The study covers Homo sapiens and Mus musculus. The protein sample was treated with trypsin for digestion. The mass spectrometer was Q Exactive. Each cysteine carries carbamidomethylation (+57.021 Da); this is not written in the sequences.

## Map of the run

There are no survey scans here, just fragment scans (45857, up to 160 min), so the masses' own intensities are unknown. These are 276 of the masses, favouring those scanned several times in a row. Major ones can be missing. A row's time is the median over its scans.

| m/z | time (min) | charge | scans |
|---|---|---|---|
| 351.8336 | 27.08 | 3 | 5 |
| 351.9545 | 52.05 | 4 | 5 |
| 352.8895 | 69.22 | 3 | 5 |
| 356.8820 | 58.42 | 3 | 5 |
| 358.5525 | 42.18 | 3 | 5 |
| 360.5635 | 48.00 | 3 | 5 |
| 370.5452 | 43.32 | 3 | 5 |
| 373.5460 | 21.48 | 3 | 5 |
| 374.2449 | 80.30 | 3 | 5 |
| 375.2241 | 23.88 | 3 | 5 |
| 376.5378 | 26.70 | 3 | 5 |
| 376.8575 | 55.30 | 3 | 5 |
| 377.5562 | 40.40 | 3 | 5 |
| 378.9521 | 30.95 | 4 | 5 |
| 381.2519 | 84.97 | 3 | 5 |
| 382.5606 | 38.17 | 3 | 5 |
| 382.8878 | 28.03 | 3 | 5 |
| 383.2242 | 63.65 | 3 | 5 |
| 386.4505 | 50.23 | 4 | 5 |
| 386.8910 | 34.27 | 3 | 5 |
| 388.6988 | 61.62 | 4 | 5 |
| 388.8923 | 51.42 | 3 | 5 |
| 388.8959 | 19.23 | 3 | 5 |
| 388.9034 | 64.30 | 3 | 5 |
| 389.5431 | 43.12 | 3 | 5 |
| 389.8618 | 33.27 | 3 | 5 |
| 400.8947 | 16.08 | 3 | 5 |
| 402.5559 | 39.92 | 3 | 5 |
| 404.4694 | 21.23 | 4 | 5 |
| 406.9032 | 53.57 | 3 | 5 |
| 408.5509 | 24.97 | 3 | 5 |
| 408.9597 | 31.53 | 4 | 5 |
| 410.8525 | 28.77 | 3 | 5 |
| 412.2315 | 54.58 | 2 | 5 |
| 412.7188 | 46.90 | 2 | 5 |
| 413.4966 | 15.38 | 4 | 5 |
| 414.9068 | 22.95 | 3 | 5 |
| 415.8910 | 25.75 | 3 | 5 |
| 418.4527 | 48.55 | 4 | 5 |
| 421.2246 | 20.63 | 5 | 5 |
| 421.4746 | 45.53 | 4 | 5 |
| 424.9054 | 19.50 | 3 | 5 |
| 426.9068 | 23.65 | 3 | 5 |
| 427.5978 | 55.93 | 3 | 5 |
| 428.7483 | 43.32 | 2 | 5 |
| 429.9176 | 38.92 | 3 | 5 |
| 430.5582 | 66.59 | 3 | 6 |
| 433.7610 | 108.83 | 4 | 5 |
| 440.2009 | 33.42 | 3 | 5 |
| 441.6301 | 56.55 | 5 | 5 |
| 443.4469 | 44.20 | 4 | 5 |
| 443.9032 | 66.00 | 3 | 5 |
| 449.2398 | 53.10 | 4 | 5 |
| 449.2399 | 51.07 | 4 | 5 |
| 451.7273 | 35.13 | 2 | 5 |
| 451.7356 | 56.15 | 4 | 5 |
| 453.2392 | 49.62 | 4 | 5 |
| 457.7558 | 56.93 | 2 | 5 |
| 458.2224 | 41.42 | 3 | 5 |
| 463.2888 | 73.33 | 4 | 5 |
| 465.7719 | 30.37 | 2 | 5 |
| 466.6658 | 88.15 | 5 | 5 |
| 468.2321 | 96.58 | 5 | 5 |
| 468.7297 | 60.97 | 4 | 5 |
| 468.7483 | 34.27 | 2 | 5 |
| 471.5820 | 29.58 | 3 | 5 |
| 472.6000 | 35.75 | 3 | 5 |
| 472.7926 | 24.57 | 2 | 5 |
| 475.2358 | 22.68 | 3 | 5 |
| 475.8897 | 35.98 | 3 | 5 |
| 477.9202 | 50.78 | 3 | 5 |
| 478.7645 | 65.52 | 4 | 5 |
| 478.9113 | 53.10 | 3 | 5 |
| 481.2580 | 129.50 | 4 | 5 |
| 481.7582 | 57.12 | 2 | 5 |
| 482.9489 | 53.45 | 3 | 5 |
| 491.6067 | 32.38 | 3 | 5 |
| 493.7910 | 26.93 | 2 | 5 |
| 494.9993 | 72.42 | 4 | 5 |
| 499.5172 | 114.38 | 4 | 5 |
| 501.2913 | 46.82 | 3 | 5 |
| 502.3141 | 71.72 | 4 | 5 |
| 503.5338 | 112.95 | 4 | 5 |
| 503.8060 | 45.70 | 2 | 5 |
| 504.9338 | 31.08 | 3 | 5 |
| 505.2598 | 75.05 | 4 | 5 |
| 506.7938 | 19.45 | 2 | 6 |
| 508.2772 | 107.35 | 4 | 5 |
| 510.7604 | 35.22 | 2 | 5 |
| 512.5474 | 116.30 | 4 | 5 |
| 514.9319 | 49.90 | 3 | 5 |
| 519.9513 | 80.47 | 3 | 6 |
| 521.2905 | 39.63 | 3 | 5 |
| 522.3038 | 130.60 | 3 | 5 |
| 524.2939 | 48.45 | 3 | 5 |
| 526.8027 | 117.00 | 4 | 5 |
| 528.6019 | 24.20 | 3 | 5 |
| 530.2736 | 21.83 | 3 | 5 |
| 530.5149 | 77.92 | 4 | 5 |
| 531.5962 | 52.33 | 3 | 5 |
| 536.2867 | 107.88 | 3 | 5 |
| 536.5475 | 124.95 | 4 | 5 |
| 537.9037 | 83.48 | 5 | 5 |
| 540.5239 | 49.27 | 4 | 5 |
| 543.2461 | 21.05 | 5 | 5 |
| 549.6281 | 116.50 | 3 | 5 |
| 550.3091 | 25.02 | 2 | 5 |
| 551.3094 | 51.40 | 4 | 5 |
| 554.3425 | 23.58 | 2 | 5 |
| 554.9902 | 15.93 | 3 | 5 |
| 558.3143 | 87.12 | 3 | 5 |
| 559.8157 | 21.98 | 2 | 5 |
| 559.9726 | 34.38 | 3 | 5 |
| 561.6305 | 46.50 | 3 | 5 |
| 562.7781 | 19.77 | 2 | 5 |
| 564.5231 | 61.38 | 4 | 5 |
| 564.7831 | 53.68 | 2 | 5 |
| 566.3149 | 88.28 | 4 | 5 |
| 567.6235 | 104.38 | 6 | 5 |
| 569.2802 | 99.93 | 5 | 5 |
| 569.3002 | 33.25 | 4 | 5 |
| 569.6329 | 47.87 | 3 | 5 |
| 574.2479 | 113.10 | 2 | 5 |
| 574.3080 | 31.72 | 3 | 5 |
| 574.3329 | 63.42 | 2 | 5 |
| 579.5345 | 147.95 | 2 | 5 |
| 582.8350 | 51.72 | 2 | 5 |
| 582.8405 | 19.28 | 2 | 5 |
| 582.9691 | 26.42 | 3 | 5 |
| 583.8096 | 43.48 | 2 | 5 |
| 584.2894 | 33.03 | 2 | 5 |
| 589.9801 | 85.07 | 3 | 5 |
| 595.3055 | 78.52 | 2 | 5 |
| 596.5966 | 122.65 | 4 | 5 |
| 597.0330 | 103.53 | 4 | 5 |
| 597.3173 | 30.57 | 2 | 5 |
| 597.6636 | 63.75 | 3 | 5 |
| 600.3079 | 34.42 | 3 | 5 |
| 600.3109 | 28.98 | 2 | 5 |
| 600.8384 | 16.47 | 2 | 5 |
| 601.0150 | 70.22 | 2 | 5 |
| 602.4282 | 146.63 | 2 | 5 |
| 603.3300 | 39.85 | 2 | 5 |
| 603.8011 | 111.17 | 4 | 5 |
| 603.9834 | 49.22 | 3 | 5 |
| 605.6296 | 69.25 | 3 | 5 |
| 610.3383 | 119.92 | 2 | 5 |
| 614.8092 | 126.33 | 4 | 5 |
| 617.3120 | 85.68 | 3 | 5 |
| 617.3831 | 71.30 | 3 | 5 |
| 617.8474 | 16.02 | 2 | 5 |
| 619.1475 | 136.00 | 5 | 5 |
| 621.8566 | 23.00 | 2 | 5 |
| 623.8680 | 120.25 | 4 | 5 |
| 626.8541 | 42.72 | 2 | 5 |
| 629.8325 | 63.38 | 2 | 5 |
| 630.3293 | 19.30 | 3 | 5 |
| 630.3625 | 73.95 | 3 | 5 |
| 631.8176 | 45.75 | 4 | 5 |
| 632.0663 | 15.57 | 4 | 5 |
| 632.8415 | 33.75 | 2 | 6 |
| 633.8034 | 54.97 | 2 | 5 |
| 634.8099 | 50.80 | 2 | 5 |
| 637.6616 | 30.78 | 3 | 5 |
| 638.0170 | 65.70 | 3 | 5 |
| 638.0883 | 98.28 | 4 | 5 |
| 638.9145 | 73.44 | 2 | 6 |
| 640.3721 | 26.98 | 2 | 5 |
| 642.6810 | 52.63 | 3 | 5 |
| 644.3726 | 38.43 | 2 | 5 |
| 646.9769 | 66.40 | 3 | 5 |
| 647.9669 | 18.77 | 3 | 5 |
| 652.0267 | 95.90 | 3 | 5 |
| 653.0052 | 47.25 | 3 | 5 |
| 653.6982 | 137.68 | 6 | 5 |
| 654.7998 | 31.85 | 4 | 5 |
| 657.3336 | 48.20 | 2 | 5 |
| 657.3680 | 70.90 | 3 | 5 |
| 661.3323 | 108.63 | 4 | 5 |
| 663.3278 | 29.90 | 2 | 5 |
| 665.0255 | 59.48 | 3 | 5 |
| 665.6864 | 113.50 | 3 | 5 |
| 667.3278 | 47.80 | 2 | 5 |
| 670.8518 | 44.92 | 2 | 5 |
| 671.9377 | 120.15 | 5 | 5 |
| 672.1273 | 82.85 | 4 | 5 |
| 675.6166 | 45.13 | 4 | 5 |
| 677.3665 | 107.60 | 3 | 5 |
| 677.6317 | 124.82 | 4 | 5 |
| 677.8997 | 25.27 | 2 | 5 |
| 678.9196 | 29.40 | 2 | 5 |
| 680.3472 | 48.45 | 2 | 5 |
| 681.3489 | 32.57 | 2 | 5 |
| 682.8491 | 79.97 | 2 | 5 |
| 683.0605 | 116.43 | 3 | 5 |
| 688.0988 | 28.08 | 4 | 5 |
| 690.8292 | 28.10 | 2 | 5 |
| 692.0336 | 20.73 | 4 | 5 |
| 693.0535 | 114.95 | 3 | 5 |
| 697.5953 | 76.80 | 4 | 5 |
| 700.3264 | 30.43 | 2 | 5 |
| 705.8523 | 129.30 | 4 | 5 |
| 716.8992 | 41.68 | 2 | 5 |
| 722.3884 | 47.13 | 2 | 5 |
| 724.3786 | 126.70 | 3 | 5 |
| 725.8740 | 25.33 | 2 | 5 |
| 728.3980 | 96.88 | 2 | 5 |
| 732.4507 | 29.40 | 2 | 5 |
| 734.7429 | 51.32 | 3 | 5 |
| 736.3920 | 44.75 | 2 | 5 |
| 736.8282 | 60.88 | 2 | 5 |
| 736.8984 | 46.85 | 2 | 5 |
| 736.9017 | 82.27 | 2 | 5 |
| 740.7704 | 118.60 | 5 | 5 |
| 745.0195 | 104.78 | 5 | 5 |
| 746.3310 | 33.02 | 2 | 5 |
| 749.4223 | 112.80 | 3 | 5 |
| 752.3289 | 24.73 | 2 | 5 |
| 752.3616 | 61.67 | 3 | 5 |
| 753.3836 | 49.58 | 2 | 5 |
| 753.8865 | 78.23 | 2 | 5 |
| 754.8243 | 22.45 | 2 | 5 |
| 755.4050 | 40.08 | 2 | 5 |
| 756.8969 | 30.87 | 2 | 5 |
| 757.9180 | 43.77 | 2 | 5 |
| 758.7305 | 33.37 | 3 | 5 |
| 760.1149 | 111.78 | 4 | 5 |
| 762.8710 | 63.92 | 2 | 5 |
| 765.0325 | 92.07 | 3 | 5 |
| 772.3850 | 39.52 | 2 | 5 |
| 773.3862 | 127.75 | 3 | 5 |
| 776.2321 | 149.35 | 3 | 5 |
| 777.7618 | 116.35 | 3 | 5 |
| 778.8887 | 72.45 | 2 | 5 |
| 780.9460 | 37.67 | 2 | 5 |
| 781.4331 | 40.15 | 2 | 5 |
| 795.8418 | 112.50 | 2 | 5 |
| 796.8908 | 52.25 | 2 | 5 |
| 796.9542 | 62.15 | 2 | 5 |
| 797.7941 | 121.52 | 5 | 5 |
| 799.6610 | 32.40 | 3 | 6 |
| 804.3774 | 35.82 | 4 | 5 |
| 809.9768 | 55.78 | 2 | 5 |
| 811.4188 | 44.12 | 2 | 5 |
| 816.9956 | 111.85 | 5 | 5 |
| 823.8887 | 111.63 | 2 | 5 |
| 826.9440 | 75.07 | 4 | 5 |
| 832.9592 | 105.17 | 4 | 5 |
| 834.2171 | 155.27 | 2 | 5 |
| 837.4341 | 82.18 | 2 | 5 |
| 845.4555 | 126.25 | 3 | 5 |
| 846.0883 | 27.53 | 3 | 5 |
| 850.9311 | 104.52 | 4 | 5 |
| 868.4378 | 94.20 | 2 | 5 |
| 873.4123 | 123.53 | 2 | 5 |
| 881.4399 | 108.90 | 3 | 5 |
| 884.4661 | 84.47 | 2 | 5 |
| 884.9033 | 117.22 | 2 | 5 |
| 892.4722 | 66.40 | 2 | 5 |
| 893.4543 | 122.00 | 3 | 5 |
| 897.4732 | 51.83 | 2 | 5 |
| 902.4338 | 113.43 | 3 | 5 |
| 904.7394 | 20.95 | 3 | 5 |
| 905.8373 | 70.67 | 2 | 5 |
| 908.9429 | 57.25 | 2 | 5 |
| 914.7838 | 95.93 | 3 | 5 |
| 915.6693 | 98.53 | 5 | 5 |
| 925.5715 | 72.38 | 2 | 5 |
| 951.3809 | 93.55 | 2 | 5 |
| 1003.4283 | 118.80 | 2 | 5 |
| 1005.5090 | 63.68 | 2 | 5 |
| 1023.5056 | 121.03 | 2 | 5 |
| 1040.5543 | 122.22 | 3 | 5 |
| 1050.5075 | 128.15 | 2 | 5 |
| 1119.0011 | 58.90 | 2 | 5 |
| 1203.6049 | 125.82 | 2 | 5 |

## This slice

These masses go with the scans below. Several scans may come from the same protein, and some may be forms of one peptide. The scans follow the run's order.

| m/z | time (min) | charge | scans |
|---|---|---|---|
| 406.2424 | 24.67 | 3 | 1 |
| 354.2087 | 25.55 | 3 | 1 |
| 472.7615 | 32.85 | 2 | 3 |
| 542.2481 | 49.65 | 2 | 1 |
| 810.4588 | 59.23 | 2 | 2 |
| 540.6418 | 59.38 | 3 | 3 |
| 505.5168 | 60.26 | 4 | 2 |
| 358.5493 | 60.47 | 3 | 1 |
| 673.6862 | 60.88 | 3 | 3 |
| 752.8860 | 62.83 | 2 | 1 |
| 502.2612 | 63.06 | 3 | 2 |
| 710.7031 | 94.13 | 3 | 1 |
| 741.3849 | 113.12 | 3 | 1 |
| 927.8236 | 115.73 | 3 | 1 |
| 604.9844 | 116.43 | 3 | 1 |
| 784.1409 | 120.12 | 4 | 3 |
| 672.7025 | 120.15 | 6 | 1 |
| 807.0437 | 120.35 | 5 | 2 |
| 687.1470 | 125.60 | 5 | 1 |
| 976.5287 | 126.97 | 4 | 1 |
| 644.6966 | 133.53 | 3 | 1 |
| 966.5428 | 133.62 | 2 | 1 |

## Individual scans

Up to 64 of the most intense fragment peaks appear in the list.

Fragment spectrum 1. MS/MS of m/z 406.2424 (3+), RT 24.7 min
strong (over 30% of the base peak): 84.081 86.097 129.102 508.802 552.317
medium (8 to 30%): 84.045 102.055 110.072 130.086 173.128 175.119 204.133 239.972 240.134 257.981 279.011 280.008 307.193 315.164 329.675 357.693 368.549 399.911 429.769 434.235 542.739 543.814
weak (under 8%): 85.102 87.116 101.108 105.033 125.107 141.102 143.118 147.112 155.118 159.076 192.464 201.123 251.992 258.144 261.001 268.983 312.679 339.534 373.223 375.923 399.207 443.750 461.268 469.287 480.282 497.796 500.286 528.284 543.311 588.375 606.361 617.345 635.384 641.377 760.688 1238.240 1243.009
Peak annotations:
y1+: 175.12
y5+: 617.35
y6++: 373.22
y7++: 429.77
y8++: 480.28
y9++: 508.80
y9+++: 339.53
y10++: 552.32
y10+++: 368.55
b2+: 201.12
b3+: 258.14
b9++: 443.75
y9-NH3++: 500.29
y10-H2O++: 543.31
y10-NH3++: 543.81
b3-H2O+: 240.13
a2+: 173.13
GT internal: 159.08
Imm-Q-NH3: 84.05
Imm-K-NH3: 84.08
Imm-L/I: 86.10
Imm-K: 101.11
Call: LSGTLKSQARR
Confidence in the match: high, 99%
Other possibilities: -

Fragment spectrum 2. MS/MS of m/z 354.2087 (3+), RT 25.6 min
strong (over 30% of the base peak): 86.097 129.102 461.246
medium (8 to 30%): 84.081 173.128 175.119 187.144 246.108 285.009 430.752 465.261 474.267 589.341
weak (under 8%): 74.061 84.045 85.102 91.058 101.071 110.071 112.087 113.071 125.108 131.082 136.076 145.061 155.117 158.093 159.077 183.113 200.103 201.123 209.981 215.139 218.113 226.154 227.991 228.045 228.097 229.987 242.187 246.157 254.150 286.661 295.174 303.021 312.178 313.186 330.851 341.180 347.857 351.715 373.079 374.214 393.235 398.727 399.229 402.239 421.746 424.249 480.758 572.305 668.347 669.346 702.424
Relative to scan 1, the neutral mass is about 156.10 Da lighter. Shared peaks include scan 1's b2+ and y1+. Shifted by that mass, divided by the ion's charge: that scan's y5+ to 461.25 (y4+ here), y6++ to 295.17 (y5++ here), y7++ to 351.72 (y6++ here), y8++ to 402.24 (y7++ here), y9++ to 430.75 (y8++ here).
Peak annotations:
y1+: 175.12
y2+: 246.16
y3+: 374.21
y4+: 461.25
y5+: 589.34
y5++: 295.17
y6+: 702.42
y6++: 351.72
y7++: 402.24
y8++: 430.75
y9++: 474.27
b2+: 201.12
y1-NH3+: 158.09
y5-NH3++: 286.66
y7-H2O++: 393.24
y8-H2O++: 421.75
y9-H2O++: 465.26
b2-H2O+: 183.11
b4-H2O+: 341.18
b8-H2O++: 399.23
a2+: 173.13
GT-CO internal: 131.08
SG internal: 145.06
GT internal: 159.08
TL-CO internal: 187.14
QA internal: 200.10
TL internal: 215.14
SGT-H2O internal: 228.10
LK internal: 242.19
SGT internal: 246.11
Imm-T: 74.06
Imm-Q-NH3: 84.05
Imm-K-NH3: 84.08
Imm-L/I: 86.10
Imm-Q: 101.07
Imm-R-NH3: 112.09
Call: LSGTLKSQAR
Confidence in the match: high, 99%
Other possibilities: -

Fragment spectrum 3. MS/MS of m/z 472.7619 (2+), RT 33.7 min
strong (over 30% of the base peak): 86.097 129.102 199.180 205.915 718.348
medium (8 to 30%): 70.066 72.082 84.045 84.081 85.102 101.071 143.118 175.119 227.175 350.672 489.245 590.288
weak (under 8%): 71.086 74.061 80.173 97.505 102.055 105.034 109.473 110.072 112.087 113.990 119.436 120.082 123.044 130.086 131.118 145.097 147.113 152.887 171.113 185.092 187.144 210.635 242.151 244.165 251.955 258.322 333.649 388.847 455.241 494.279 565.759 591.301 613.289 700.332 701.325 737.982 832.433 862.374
Peak annotations:
y1+: 175.12
y4+: 489.25
y5+: 590.29
y6+: 718.35
b2+: 227.18
y6-H2O+: 700.33
y6-NH3+: 701.33
y6-H2O++: 350.67
a2+: 199.18
LQ internal: 242.15
Imm-T: 74.06
Imm-E-H2O: 84.05
Imm-L/I: 86.10
Imm-Q: 101.07
Imm-E: 102.06
Imm-R-NH3: 112.09
Call: LLQTGQER
Confidence in the match: high, 98%
Other possibilities: -

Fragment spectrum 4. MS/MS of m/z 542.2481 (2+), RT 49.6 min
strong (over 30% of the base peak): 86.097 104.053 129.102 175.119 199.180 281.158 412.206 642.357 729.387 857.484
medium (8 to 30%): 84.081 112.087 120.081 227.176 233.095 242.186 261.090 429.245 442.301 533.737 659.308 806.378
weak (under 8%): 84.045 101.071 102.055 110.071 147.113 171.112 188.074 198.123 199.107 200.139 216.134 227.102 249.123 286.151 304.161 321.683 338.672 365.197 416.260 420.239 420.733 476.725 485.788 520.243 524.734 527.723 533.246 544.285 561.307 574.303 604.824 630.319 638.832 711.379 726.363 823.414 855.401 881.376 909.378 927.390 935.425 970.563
Peak annotations:
y1+: 175.12
y2+: 304.16
y4+: 561.31
y4++: 281.16
y5++: 338.67
y6++: 412.21
y7++: 476.73
b2+: 261.09
b7+: 909.38
y2-H2O+: 286.15
y4-NH3+: 544.29
y5-NH3+: 659.31
y6-NH3+: 806.38
y7-NH3+: 935.43
a2+: 233.10
a7+: 881.38
p-H2O++: 533.25
p-NH3++: 533.74
Imm-E-H2O: 84.05
Imm-E: 102.06
Imm-M: 104.05
Imm-R-NH3: 112.09
Imm-F: 120.08
Call: MEFDTRER
Confidence in the match: high, 99%
Other possibilities: -
Likely interfering peptide: ILKSPEIQR, 2+, precursor 542.33. Ions: b2+ 227.18, y3+ 416.26, b4+ 442.30, y5+ 642.36, y6+ 729.39, y7+ 857.48, y8+ 970.56

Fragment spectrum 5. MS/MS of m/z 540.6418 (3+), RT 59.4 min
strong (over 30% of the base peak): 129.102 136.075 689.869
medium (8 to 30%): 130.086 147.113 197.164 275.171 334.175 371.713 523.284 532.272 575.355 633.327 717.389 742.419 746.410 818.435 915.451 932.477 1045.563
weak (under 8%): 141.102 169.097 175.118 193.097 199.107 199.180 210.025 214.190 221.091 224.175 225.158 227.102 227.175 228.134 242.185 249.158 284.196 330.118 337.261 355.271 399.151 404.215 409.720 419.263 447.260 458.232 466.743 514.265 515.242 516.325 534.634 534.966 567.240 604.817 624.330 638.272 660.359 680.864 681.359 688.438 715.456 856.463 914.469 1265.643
Peak annotations:
y1+: 147.11
y3+: 275.17
y4+: 404.22
y5+: 532.27
y6+: 660.36
y7+: 717.39
y8+: 818.44
y8++: 409.72
y9+: 932.48
y9++: 466.74
y10+: 1045.56
y10++: 523.28
y11++: 604.82
y12+: 1265.64
y12++: 633.33
y13++: 689.87
y14++: 746.41
b2+: 242.19
b3+: 355.27
b5+: 575.36
b6+: 688.44
y1-H2O+: 129.10
y1-NH3+: 130.09
y5-H2O+: 514.27
y5-NH3+: 515.24
y9-H2O+: 914.47
y9-NH3+: 915.45
y9-NH3++: 458.23
y13-H2O++: 680.86
y13-NH3++: 681.36
b2-H2O+: 224.18
b2-NH3+: 225.16
b3-H2O+: 337.26
a2+: 214.19
p-H2O+++: 534.63
p-NH3+++: 534.97
GY-CO internal: 193.10
IL-CO internal: 199.18
GY internal: 221.09
IL internal: 227.18
IN internal: 228.13
ILG internal: 284.20
LGY internal: 334.18
ILGY internal: 447.26
Imm-Y: 136.08
Call: KILGYINTGKQEGAK
Confidence in the match: high, 99%
Other possibilities: -

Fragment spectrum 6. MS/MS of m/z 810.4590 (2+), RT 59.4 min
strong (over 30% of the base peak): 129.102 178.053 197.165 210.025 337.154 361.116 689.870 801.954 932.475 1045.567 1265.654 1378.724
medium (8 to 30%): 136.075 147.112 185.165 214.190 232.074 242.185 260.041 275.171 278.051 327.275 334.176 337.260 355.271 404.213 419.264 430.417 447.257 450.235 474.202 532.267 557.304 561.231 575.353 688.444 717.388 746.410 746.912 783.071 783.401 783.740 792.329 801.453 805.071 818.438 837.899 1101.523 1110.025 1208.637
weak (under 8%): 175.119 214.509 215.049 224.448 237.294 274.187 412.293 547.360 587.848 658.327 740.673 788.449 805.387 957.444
The same neutral mass as scan 5, in a different charge state and at about the same time. Recurring here: that scan's y5+, y7+, y8+, y9+, y10+, y12+, y13++ and y14++.
Peak annotations:
y1+: 147.11
y3+: 275.17
y4+: 404.21
y5+: 532.27
y7+: 717.39
y8+: 818.44
y9+: 932.48
y10+: 1045.57
y11+: 1208.64
y12+: 1265.65
y13+: 1378.72
y13++: 689.87
y14++: 746.41
b2+: 242.19
b3+: 355.27
b4+: 412.29
b5+: 575.35
b6+: 688.44
y1-H2O+: 129.10
b3-H2O+: 337.26
a2+: 214.19
a3+: 327.28
a5+: 547.36
p-H2O++: 801.45
p-NH3++: 801.95
LGY internal: 334.18
ILGY internal: 447.26
Imm-Y: 136.08
y14++ 13C: 746.91
Call: KILGYINTGKQEGAK
Confidence in the match: high, 99%
Other possibilities: -

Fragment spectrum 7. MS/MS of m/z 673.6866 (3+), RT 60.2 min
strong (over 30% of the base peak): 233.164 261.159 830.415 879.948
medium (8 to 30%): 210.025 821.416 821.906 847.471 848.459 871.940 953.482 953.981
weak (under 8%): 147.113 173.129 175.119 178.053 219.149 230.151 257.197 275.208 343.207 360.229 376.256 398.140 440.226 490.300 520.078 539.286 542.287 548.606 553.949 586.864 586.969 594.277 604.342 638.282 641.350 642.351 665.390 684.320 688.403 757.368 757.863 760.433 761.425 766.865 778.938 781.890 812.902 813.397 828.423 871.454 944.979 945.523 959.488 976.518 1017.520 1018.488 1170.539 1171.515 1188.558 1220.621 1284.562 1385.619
Peak annotations:
y1+: 147.11
y2+: 275.21
y3+: 376.26
y4+: 490.30
y5+: 604.34
y7+: 760.43
y8+: 847.47
y9+: 976.52
y14++: 781.89
y15++: 830.42
y15+++: 553.95
y16++: 879.95
y16+++: 586.97
y17++: 953.48
b2+: 261.16
b3+: 360.23
y2-H2O+: 257.20
y6-H2O++: 343.21
y9-NH3+: 959.49
y15-H2O++: 821.42
y15-NH3++: 821.91
y17-NH3++: 944.98
b15-H2O++: 813.40
a2+: 233.16
TK internal: 230.15
y17++ 13C: 953.98
Call: IFVPARNNMQ[+0.9840]SGVNNTKK
Confidence in the match: very low, 35%
Other possibilities: IFVPARN[+0.9840]NMQSGVNNTKK (very low, 30%); IFVPARNN[+0.9840]MQSGVNNTKK (very low, 10%); IFVPARNNMQSGVN[+0.9840]NTKK (very low, 5%); another sequence or form (very low, 20%)

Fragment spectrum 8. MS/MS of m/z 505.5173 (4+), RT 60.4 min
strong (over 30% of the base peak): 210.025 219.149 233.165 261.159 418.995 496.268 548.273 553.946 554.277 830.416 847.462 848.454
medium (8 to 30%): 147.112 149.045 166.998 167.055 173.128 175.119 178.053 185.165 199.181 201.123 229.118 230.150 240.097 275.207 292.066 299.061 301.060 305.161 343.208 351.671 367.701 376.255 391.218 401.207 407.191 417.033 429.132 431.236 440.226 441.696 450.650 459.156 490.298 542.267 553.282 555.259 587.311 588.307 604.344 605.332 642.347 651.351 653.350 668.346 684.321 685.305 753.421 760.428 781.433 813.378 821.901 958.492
Peak annotations:
y1+: 147.11
y2+: 275.21
y3+: 376.26
y4+: 490.30
y5+: 604.34
y7+: 760.43
y8+: 847.46
y10++: 554.28
y15++: 830.42
y15+++: 553.95
b2+: 261.16
y5-NH3+: 587.31
y9-H2O+: 958.49
y15-NH3++: 821.90
b7-NH3+: 781.43
b7-NH3++: 391.22
a2+: 233.17
PARNN internal: 553.28
PARNNM internal: 684.32
Call: IFVPARNNMQ[+0.9840]SGVNNTKK
Confidence in the match: low, 55%
Other possibilities: IFVPARNN[+0.9840]MQSGVNNTKK (very low, 15%); IFVPARN[+0.9840]NMQSGVNNTKK (very low, 10%); another sequence or form (very low, 20%)

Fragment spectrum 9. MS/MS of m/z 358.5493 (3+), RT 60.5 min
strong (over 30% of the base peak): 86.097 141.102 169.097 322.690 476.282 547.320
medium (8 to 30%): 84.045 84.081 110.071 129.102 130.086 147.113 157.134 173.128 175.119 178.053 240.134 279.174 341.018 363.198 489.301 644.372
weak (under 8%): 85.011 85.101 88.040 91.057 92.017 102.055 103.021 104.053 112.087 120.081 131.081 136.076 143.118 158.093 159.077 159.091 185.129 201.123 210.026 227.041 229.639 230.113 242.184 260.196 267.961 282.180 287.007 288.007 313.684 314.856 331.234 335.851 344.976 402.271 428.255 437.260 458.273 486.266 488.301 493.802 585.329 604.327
Peak annotations:
y1+: 147.11
y2+: 260.20
y3+: 331.23
y4+: 402.27
y5+: 489.30
y8++: 437.26
y9++: 493.80
b2+: 201.12
b4+: 486.27
b5+: 585.33
y1-H2O+: 129.10
y1-NH3+: 130.09
y2-H2O+: 242.18
y8-H2O++: 428.26
b7-H2O++: 363.20
a2+: 173.13
a4+: 458.27
SAA internal: 230.11
Imm-E-H2O: 84.05
Imm-K-NH3: 84.08
Imm-L/I: 86.10
Imm-E: 102.06
Imm-R-NH3: 112.09
Call: SLREVSAALK
Confidence in the match: high, 99%
Other possibilities: -

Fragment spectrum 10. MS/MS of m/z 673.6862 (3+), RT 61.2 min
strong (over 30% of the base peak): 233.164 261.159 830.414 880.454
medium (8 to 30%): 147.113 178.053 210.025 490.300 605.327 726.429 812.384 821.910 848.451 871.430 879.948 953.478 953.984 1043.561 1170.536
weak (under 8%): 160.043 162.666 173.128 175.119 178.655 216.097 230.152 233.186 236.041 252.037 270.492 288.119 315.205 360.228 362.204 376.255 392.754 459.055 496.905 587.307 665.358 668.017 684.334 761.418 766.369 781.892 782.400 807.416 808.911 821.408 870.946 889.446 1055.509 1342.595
Peak annotations:
y1+: 147.11
y3+: 376.26
y4+: 490.30
y5+: 605.33
y7+: 761.42
y8+: 848.45
y14++: 781.89
y15++: 830.41
y16++: 879.95
y17++: 953.48
b2+: 261.16
b3+: 360.23
b9+: 1043.56
y5-H2O+: 587.31
y15-H2O++: 821.41
y15-NH3++: 821.91
y16-H2O++: 870.95
y16-NH3++: 871.43
a2+: 233.16
p-NH3+++: 668.02
QS internal: 216.10
TK internal: 230.15
y14++ 13C: 782.40
y16++ 13C: 880.45
y17++ 13C: 953.98
Call: IFVPARNNMQSGVN[+0.9840]NTKK
Confidence in the match: fairly high, 90%
Other possibilities: IFVPARNNMQSGVNN[+0.9840]TKK (very low, 5%)

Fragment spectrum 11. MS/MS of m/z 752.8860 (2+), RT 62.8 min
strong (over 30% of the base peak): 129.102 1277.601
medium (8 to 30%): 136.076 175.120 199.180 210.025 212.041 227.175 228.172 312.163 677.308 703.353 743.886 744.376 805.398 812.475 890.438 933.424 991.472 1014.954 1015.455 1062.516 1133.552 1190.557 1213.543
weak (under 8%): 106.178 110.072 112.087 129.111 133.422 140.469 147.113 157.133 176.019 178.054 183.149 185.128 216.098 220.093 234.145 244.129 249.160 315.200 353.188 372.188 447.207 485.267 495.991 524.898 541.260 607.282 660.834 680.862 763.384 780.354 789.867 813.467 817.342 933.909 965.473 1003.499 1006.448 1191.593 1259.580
Peak annotations:
y1+: 175.12
y6+: 805.40
y7+: 991.47
y8+: 1062.52
y9+: 1133.55
y10+: 1190.56
y11+: 1277.60
y12++: 703.35
b2+: 228.17
b3+: 315.20
y11-H2O+: 1259.58
p-H2O++: 743.89
p-NH3++: 744.38
SGA internal: 216.10
Imm-R-NH3: 112.09
Call: VKSGAAWTCQQLR
Confidence in the match: high, 99%
Other possibilities: -

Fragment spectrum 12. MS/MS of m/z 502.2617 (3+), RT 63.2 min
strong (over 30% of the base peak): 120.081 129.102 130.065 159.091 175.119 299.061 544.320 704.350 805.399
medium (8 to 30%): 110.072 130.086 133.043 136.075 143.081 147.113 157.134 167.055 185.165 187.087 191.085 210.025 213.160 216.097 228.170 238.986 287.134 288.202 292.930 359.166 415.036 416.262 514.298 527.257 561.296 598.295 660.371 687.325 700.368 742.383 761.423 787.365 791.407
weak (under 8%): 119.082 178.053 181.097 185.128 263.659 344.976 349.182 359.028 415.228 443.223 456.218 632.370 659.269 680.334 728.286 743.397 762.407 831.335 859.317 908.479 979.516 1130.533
Same neutral mass as scan 11, at another charge and at about the same time. Recurring here: scan 11's b2+, y1+ and y6+.
Peak annotations:
y1+: 175.12
y2+: 288.20
y3+: 416.26
y4+: 544.32
y5+: 704.35
y6+: 805.40
b2+: 228.17
b6+: 514.30
y5-NH3+: 687.33
SGA internal: 216.10
SGAA internal: 287.13
Imm-C(cam): 133.04
Imm-W: 159.09
Call: VKSGAAWTCQQLR
Confidence in the match: high, 99%
Other possibilities: -

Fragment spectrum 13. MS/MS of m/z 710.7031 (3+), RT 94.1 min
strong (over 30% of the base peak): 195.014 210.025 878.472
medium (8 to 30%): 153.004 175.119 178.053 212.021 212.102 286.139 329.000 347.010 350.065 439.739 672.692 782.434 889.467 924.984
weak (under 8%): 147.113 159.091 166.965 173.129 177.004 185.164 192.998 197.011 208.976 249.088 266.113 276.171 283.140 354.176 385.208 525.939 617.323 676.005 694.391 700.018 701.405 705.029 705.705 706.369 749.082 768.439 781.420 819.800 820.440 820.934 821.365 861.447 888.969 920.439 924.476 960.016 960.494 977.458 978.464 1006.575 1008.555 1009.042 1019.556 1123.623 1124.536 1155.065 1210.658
Peak annotations:
y1+: 175.12
y6+: 694.39
y7+: 781.42
y8+: 878.47
y8++: 439.74
y9+: 1006.58
y11+: 1210.66
y15++: 820.44
y16++: 888.97
y17++: 924.48
y18++: 960.02
y19+++: 672.69
b2+: 212.10
b3+: 283.14
b4+: 354.18
b8+: 821.37
b9+: 920.44
b10+: 977.46
b11+: 1124.54
y8-NH3+: 861.45
b3-NH3+: 266.11
p-NH3+++: 705.03
y16++ 13C: 889.47
b10+ 13C: 978.46
Call: NPAAHCGLVGFKPSYGLVSR
Confidence in the match: medium, 75%
Other possibilities: NPAAHCGIVGFKPSYGLVSR (very low, 25%)

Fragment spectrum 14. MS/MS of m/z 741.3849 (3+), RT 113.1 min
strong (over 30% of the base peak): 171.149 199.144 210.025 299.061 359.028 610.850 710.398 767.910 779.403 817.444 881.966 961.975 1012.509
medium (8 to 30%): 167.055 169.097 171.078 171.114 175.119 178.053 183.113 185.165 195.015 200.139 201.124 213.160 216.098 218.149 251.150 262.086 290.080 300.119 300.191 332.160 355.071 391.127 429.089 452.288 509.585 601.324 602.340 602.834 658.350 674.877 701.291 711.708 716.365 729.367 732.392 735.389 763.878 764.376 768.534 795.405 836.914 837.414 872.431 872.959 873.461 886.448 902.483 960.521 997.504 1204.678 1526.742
Peak annotations:
y1+: 175.12
y10++: 610.85
y11++: 674.88
y12++: 710.40
y13++: 767.91
y14++: 817.44
y15++: 881.97
y16++: 961.98
y17++: 1012.51
b2+: 199.14
b3+: 300.19
y10-NH3++: 602.34
y15-H2O++: 872.96
a2+: 171.15
LG internal: 171.11
VT-H2O internal: 183.11
VT internal: 201.12
TC internal: 262.09
CE internal: 290.08
TCE internal: 391.13
y15-H2O++ 13C: 873.46
Call: VVTCEVDAQPPELGRPLWR
Confidence in the match: high, 99%
Other possibilities: -

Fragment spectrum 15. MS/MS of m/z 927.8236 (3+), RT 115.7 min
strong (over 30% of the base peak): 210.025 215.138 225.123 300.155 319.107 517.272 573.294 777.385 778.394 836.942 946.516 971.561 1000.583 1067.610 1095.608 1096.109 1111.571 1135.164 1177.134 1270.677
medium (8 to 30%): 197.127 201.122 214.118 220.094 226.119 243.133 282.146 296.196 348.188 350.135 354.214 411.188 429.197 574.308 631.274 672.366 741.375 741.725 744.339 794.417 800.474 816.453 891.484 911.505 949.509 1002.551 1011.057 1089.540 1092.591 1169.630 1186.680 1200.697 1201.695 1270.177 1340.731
Peak annotations:
y2+: 220.09
y3+: 348.19
y5+: 573.29
y6+: 672.37
y7+: 800.47
y9+: 1000.58
y11+: 1200.70
y17++: 946.52
y20++: 1095.61
y21++: 1177.13
y23++: 1270.18
b2+: 243.13
b3+: 300.16
b4+: 429.20
b2-H2O+: 225.12
b3-H2O+: 282.15
b4-H2O+: 411.19
b6-H2O+: 631.27
a2+: 215.14
GEY internal: 350.14
PQK internal: 354.21
y20++ 13C: 1096.11
y11+ 13C: 1201.70
y23++ 13C: 1270.68
Call: ELGEYGLQAYTEVKTVTVKVPQKNS
Confidence in the match: high, 99%
Other possibilities: -

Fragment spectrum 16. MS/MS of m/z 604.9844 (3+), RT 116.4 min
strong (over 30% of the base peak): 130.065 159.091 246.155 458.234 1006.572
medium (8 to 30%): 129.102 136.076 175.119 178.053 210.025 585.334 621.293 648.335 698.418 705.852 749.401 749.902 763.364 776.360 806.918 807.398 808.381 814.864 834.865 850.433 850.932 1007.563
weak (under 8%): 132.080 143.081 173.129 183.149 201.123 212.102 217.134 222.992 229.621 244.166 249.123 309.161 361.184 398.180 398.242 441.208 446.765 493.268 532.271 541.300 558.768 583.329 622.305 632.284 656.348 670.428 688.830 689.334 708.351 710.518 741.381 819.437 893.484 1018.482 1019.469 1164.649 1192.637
Peak annotations:
y1+: 175.12
y2+: 246.16
y3+: 361.18
y4+: 458.23
y4++: 229.62
y5+: 621.29
y8+: 1018.48
y12++: 749.40
y13++: 806.92
y14++: 850.43
b2+: 201.12
b5+: 585.33
b6+: 698.42
b7++: 398.24
b8++: 446.77
b9+: 1006.57
b10+: 1192.64
y4-NH3+: 441.21
a2+: 173.13
a6+: 670.43
a10+: 1164.65
PN internal: 212.10
PNW internal: 398.18
Imm-Y: 136.08
Imm-W: 159.09
y12++ 13C: 749.90
y14++ 13C: 850.93
Call: ISDLRIPPNWYPDAR
Confidence in the match: high, 99%
Other possibilities: -

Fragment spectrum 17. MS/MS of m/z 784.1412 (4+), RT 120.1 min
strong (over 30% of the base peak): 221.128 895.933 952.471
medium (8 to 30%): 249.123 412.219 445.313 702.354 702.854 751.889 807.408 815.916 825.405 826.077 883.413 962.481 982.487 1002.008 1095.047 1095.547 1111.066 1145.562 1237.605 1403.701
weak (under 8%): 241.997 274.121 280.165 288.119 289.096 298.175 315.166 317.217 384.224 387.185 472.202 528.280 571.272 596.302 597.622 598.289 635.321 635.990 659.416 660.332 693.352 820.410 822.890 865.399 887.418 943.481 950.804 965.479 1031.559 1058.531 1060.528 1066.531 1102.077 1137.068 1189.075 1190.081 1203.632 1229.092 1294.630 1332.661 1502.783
Peak annotations:
y3+: 317.22
y4+: 445.31
y6+: 659.42
y9+: 1031.56
y11+: 1203.63
y12+: 1332.66
y13+: 1403.70
y13++: 702.35
y14+: 1502.78
y14++: 751.89
y15++: 815.92
y16++: 895.93
y16+++: 597.62
y17++: 952.47
y17+++: 635.32
y18++: 1002.01
y19++: 1066.53
y20++: 1095.05
y21++: 1145.56
y22++: 1189.08
y23++: 1237.61
y23+++: 825.41
y24++: 1294.63
y27+++: 962.48
b2+: 249.12
b6+: 660.33
y13-H2O++: 693.35
y15-NH3++: 807.41
y16-NH3++: 887.42
y17-H2O++: 943.48
y23-NH3++: 1229.09
b5-H2O+: 528.28
a2+: 221.13
IC internal: 274.12
PTV-H2O internal: 280.17
TGE internal: 288.12
CQ internal: 289.10
PTV internal: 298.18
TVN internal: 315.17
TGEV internal: 387.19
PTVN internal: 412.22
PSTGE internal: 472.20
PSTGEV internal: 571.27
PTVNPS internal: 596.30
y13++ 13C: 702.85
y20++ 13C: 1095.55
Call: TFPTVNPSTGEVICQVAEGDKEDVDKAVK
Confidence in the match: high, 99%
Other possibilities: -

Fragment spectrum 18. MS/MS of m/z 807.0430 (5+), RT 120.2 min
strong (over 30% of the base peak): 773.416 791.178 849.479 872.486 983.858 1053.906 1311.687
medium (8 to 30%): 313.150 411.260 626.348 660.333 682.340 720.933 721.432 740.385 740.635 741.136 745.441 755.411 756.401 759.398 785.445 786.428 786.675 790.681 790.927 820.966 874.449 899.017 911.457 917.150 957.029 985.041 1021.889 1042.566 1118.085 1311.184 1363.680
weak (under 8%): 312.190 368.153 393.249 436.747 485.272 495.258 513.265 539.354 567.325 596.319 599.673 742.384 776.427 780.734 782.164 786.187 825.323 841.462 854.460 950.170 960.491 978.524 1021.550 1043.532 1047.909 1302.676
Peak annotations:
y12++: 720.93
y13++: 785.45
y14++: 820.97
y15++: 849.48
y16++: 899.02
y16+++: 599.67
y18++: 985.04
y19++: 1042.57
y25++: 1311.18
y25+++: 874.45
y26+++: 917.15
y27+++: 950.17
y28+++: 983.86
y29+++: 1021.55
y30+++: 1053.91
b5+: 513.27
b6+: 626.35
b7+: 773.42
b8+: 872.49
b22++: 1118.09
y25-NH3++: 1302.68
b5-H2O+: 495.26
b7-H2O+: 755.41
b7-NH3+: 756.40
b14-H2O++: 745.44
a5+: 485.27
PLT internal: 312.19
PNT internal: 313.15
VPLT internal: 411.26
PLTVK internal: 539.35
PNTSLF internal: 660.33
y12++ 13C: 721.43
y29+++ 13C: 1021.89
y25++ 13C: 1311.69
Call: IPNTSLFVPLTVKPQGPSADGDVGAELTRPLDKNEVKK
Confidence in the match: fairly high, 90%
Other possibilities: -

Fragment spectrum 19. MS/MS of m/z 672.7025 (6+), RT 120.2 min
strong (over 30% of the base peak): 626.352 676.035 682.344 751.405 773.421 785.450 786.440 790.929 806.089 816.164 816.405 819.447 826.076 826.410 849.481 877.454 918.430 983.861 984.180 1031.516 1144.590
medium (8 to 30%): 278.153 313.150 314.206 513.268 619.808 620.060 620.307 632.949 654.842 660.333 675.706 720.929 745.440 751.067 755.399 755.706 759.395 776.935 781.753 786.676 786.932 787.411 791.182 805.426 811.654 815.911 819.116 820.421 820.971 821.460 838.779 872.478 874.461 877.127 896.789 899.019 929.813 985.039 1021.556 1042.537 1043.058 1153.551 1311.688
Same neutral mass as scan 18, at another charge and at about the same time. Shared peaks include that scan's y13++, y14++, y15++, y16++, y18++, y25+++, y28+++ and y29+++.
Peak annotations:
y12++: 720.93
y13++: 785.45
y14++: 820.97
y15++: 849.48
y16++: 899.02
y18++: 985.04
y25+++: 874.46
y28+++: 983.86
y29+++: 1021.56
b5+: 513.27
b6+: 626.35
b7+: 773.42
y13-NH3++: 776.94
b14-H2O++: 745.44
PNT internal: 313.15
LTV internal: 314.21
PNTSLF internal: 660.33
Call: IPNTSLFVPLTVKPQGPSADGDVGAELTRPLDKNEVKK
Confidence in the match: fairly high, 90%
Other possibilities: -

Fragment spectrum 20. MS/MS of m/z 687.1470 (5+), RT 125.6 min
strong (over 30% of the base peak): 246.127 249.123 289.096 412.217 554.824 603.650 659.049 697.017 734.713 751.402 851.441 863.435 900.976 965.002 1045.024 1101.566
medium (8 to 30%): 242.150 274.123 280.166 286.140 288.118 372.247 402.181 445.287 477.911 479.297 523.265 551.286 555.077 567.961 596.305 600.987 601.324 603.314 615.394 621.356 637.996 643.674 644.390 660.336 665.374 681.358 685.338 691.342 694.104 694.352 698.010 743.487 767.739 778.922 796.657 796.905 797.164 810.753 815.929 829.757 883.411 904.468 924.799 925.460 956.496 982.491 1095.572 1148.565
Relative to scan 17, the neutral mass is about 298.16 Da heavier. Shared peaks include scan 17's b2+ and b6+. Moved by the same mass, divided by the ion's charge: that scan's y3+ to 615.39 (y6+ here), y4+ to 743.49 (y7+ here), y13++ to 851.44 (y16++ here), y14++ to 900.98 (y17++ here), y15++ to 965.00 (y18++ here).
Peak annotations:
y4+: 445.29
y6+: 615.39
y7+: 743.49
y7++: 372.25
y9++: 479.30
y11++: 601.32
y12++: 665.37
y14++: 751.40
y15++: 815.93
y16++: 851.44
y16+++: 567.96
y17++: 900.98
y17+++: 600.99
y18++: 965.00
y18+++: 643.67
y19++: 1045.02
y19+++: 697.02
y20++: 1101.57
y20+++: 734.71
y21+++: 767.74
y22+++: 810.75
y23+++: 829.76
y24+++: 863.44
y26+++: 924.80
b2+: 249.12
b6+: 660.34
y18-NH3++: 956.50
IC-CO internal: 246.13
IC internal: 274.12
PST internal: 286.14
TGE internal: 288.12
CQ internal: 289.10
ICQ internal: 402.18
PTVN internal: 412.22
PTVNPS internal: 596.31
Call: TFPTVNPSTGEVICQVAEGDKEDVDKAVKAAR
Confidence in the match: high, 99%
Other possibilities: -

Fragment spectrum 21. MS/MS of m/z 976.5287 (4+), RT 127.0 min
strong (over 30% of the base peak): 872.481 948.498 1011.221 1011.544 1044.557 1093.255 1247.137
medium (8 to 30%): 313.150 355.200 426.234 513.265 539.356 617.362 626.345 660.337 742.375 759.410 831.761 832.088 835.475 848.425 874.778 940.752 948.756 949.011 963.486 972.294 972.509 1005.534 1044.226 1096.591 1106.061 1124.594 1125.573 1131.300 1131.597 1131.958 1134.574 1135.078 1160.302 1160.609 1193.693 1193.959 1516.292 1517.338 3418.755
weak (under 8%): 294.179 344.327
Relative to scan 19, this peptide measures about 128.09 Da lighter. The peaks in common include scan 19's b5+ and b6+. Moved by the same mass, divided by the ion's charge: scan 19's y25+++ to 831.76 (y24+++ here).
Peak annotations:
y5+: 617.36
y21++: 1106.06
y22++: 1134.57
y24++: 1247.14
y24+++: 831.76
y29++: 1516.29
y29+++: 1011.22
y30+++: 1044.23
y31+++: 1093.26
b4+: 426.23
b5+: 513.27
b6+: 626.35
b8+: 872.48
y22-H2O++: 1125.57
PNT internal: 313.15
PLTVK internal: 539.36
PNTSLF internal: 660.34
y24+++ 13C: 832.09
y22++ 13C: 1135.08
Call: IPNTSLFVPLTVKPQGPSADGDVGAELTRPLDKNEVK
Confidence in the match: fairly high, 90%
Other possibilities: -

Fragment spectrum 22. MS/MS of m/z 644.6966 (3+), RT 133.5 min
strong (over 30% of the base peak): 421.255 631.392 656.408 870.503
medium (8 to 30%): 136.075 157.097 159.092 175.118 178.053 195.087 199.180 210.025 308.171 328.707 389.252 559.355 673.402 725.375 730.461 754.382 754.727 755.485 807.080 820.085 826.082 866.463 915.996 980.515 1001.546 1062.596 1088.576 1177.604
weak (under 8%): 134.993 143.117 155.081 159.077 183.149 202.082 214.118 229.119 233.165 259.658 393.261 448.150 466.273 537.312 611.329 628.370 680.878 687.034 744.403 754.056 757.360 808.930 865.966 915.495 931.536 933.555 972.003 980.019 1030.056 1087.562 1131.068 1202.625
Peak annotations:
y1+: 175.12
y3+: 389.25
y5+: 559.36
y6+: 656.41
y6++: 328.71
y8+: 870.50
y9+: 1001.55
y10+: 1088.58
y11+: 1202.63
b2+: 195.09
b3+: 308.17
b4+: 421.26
b5++: 259.66
b6+: 631.39
b7+: 730.46
b9+: 931.54
b9++: 466.27
b11+: 1177.60
a4+: 393.26
PG internal: 155.08
NS internal: 202.08
VN internal: 214.12
NSMD internal: 448.15
Call: HGLIPLVNSMDVPGILTR
Confidence in the match: high, 99%
Other possibilities: -

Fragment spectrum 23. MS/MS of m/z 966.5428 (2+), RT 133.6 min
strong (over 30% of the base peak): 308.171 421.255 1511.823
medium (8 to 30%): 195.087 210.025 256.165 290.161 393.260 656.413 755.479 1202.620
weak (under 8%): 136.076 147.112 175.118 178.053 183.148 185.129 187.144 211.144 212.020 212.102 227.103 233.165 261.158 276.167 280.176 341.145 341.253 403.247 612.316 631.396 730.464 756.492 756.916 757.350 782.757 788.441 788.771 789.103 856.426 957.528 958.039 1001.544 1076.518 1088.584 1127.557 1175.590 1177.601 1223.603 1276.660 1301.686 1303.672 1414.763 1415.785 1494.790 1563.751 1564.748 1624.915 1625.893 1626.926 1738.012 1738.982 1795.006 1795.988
Same neutral mass as scan 22, at another charge and at about the same time. Recurring here: that scan's b6+, b7+, b11+, y1+, y6+, y9+, y10+ and y11+.
Peak annotations:
y1+: 175.12
y2+: 276.17
y6+: 656.41
y7+: 755.48
y9+: 1001.54
y10+: 1088.58
y11+: 1202.62
y12+: 1301.69
y13+: 1414.76
y14+: 1511.82
y15+: 1624.92
y16+: 1738.01
y17+: 1795.01
b2+: 195.09
b3+: 308.17
b4+: 421.26
b6+: 631.40
b7+: 730.46
b11+: 1177.60
b12+: 1276.66
y14-NH3+: 1494.79
b3-H2O+: 290.16
b4-H2O+: 403.25
a3+: 280.18
a4+: 393.26
p-H2O++: 957.53
p-NH3++: 958.04
IP-CO internal: 183.15
IP internal: 211.14
Call: HGLIPLVNSMDVPGILTR
Confidence in the match: high, 99%
Other possibilities: -

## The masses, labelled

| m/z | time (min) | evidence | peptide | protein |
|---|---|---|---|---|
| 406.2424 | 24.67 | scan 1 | LSGTLKSQARR | SUPV3L1 |
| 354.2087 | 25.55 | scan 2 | LSGTLKSQAR | SUPV3L1 |
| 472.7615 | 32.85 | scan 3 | LLQTGQER | MRPL47 |
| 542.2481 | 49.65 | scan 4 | MEFDTRER | NDUFS4 |
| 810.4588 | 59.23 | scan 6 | KILGYINTGKQEGAK | ALDH2 |
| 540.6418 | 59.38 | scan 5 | KILGYINTGKQEGAK | ALDH2 |
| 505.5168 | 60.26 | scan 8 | IFVPARNNMQ[+0.9840]SGVNNTKK (site uncertain) | NDUFS4 |
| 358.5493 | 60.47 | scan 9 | SLREVSAALK | QRSL1 |
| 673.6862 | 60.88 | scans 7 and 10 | IFVPARNNMQSGVN[+0.9840]NTKK (site uncertain) | NDUFS4 |
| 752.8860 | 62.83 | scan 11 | VKSGAAWTCQQLR | MRPL47 |
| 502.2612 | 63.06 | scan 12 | VKSGAAWTCQQLR | MRPL47 |
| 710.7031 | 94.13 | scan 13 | NPAAHCGLVGFKPSYGLVSR (I or L uncertain) | QRSL1 |
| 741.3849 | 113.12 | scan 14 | VVTCEVDAQPPELGRPLWR | COMTD1 |
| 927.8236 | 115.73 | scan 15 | ELGEYGLQAYTEVKTVTVKVPQKNS | ALDH2 |
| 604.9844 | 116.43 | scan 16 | ISDLRIPPNWYPDAR | SUPV3L1 |
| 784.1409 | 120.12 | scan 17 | TFPTVNPSTGEVICQVAEGDKEDVDKAVK | ALDH2 |
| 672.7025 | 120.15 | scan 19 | IPNTSLFVPLTVKPQGPSADGDVGAELTRPLDKNEVKK | SUPV3L1 |
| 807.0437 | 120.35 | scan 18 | IPNTSLFVPLTVKPQGPSADGDVGAELTRPLDKNEVKK | SUPV3L1 |
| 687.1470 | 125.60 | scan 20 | TFPTVNPSTGEVICQVAEGDKEDVDKAVKAAR | ALDH2 |
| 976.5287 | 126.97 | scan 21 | IPNTSLFVPLTVKPQGPSADGDVGAELTRPLDKNEVK | SUPV3L1 |
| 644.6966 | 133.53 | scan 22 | HGLIPLVNSMDVPGILTR | QRSL1 |
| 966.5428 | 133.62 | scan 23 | HGLIPLVNSMDVPGILTR | QRSL1 |

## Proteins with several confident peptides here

- Scans 1, 2, 16, 18, 19 and 21: 5 peptides of ATP-dependent RNA helicase SUPV3L1, mitochondrial (SUPV3L1, Q8IYB8). These scans cover residues 58-95, 182-196 and 699-709 of its 786 residues.
- Scans 3, 11 and 12: 2 peptides of Large ribosomal subunit protein uL29m (MRPL47, Q9HD33). These scans cover residues 79-91 and 155-162 of its 250 residues.
- Scans 4, 7, 8 and 10: 2 peptides of NADH dehydrogenase [ubiquinone] iron-sulfur protein 4, mitochondrial (NDUFS4, O43181). These scans cover residues 79-96 and 99-106 of its 175 residues.
- Scans 5, 6, 15, 17 and 20: 4 peptides of Aldehyde dehydrogenase, mitochondrial (ALDH2, P05091). These scans cover residues 53-84, 369-383 and 493-517 of its 517 residues.
- Scans 9, 13, 22 and 23: 3 peptides of Glutamyl-tRNA(Gln) amidotransferase subunit A, mitochondrial (QRSL1, Q9H0R6). These scans cover residues 5-14 and 198-235 of its 528 residues.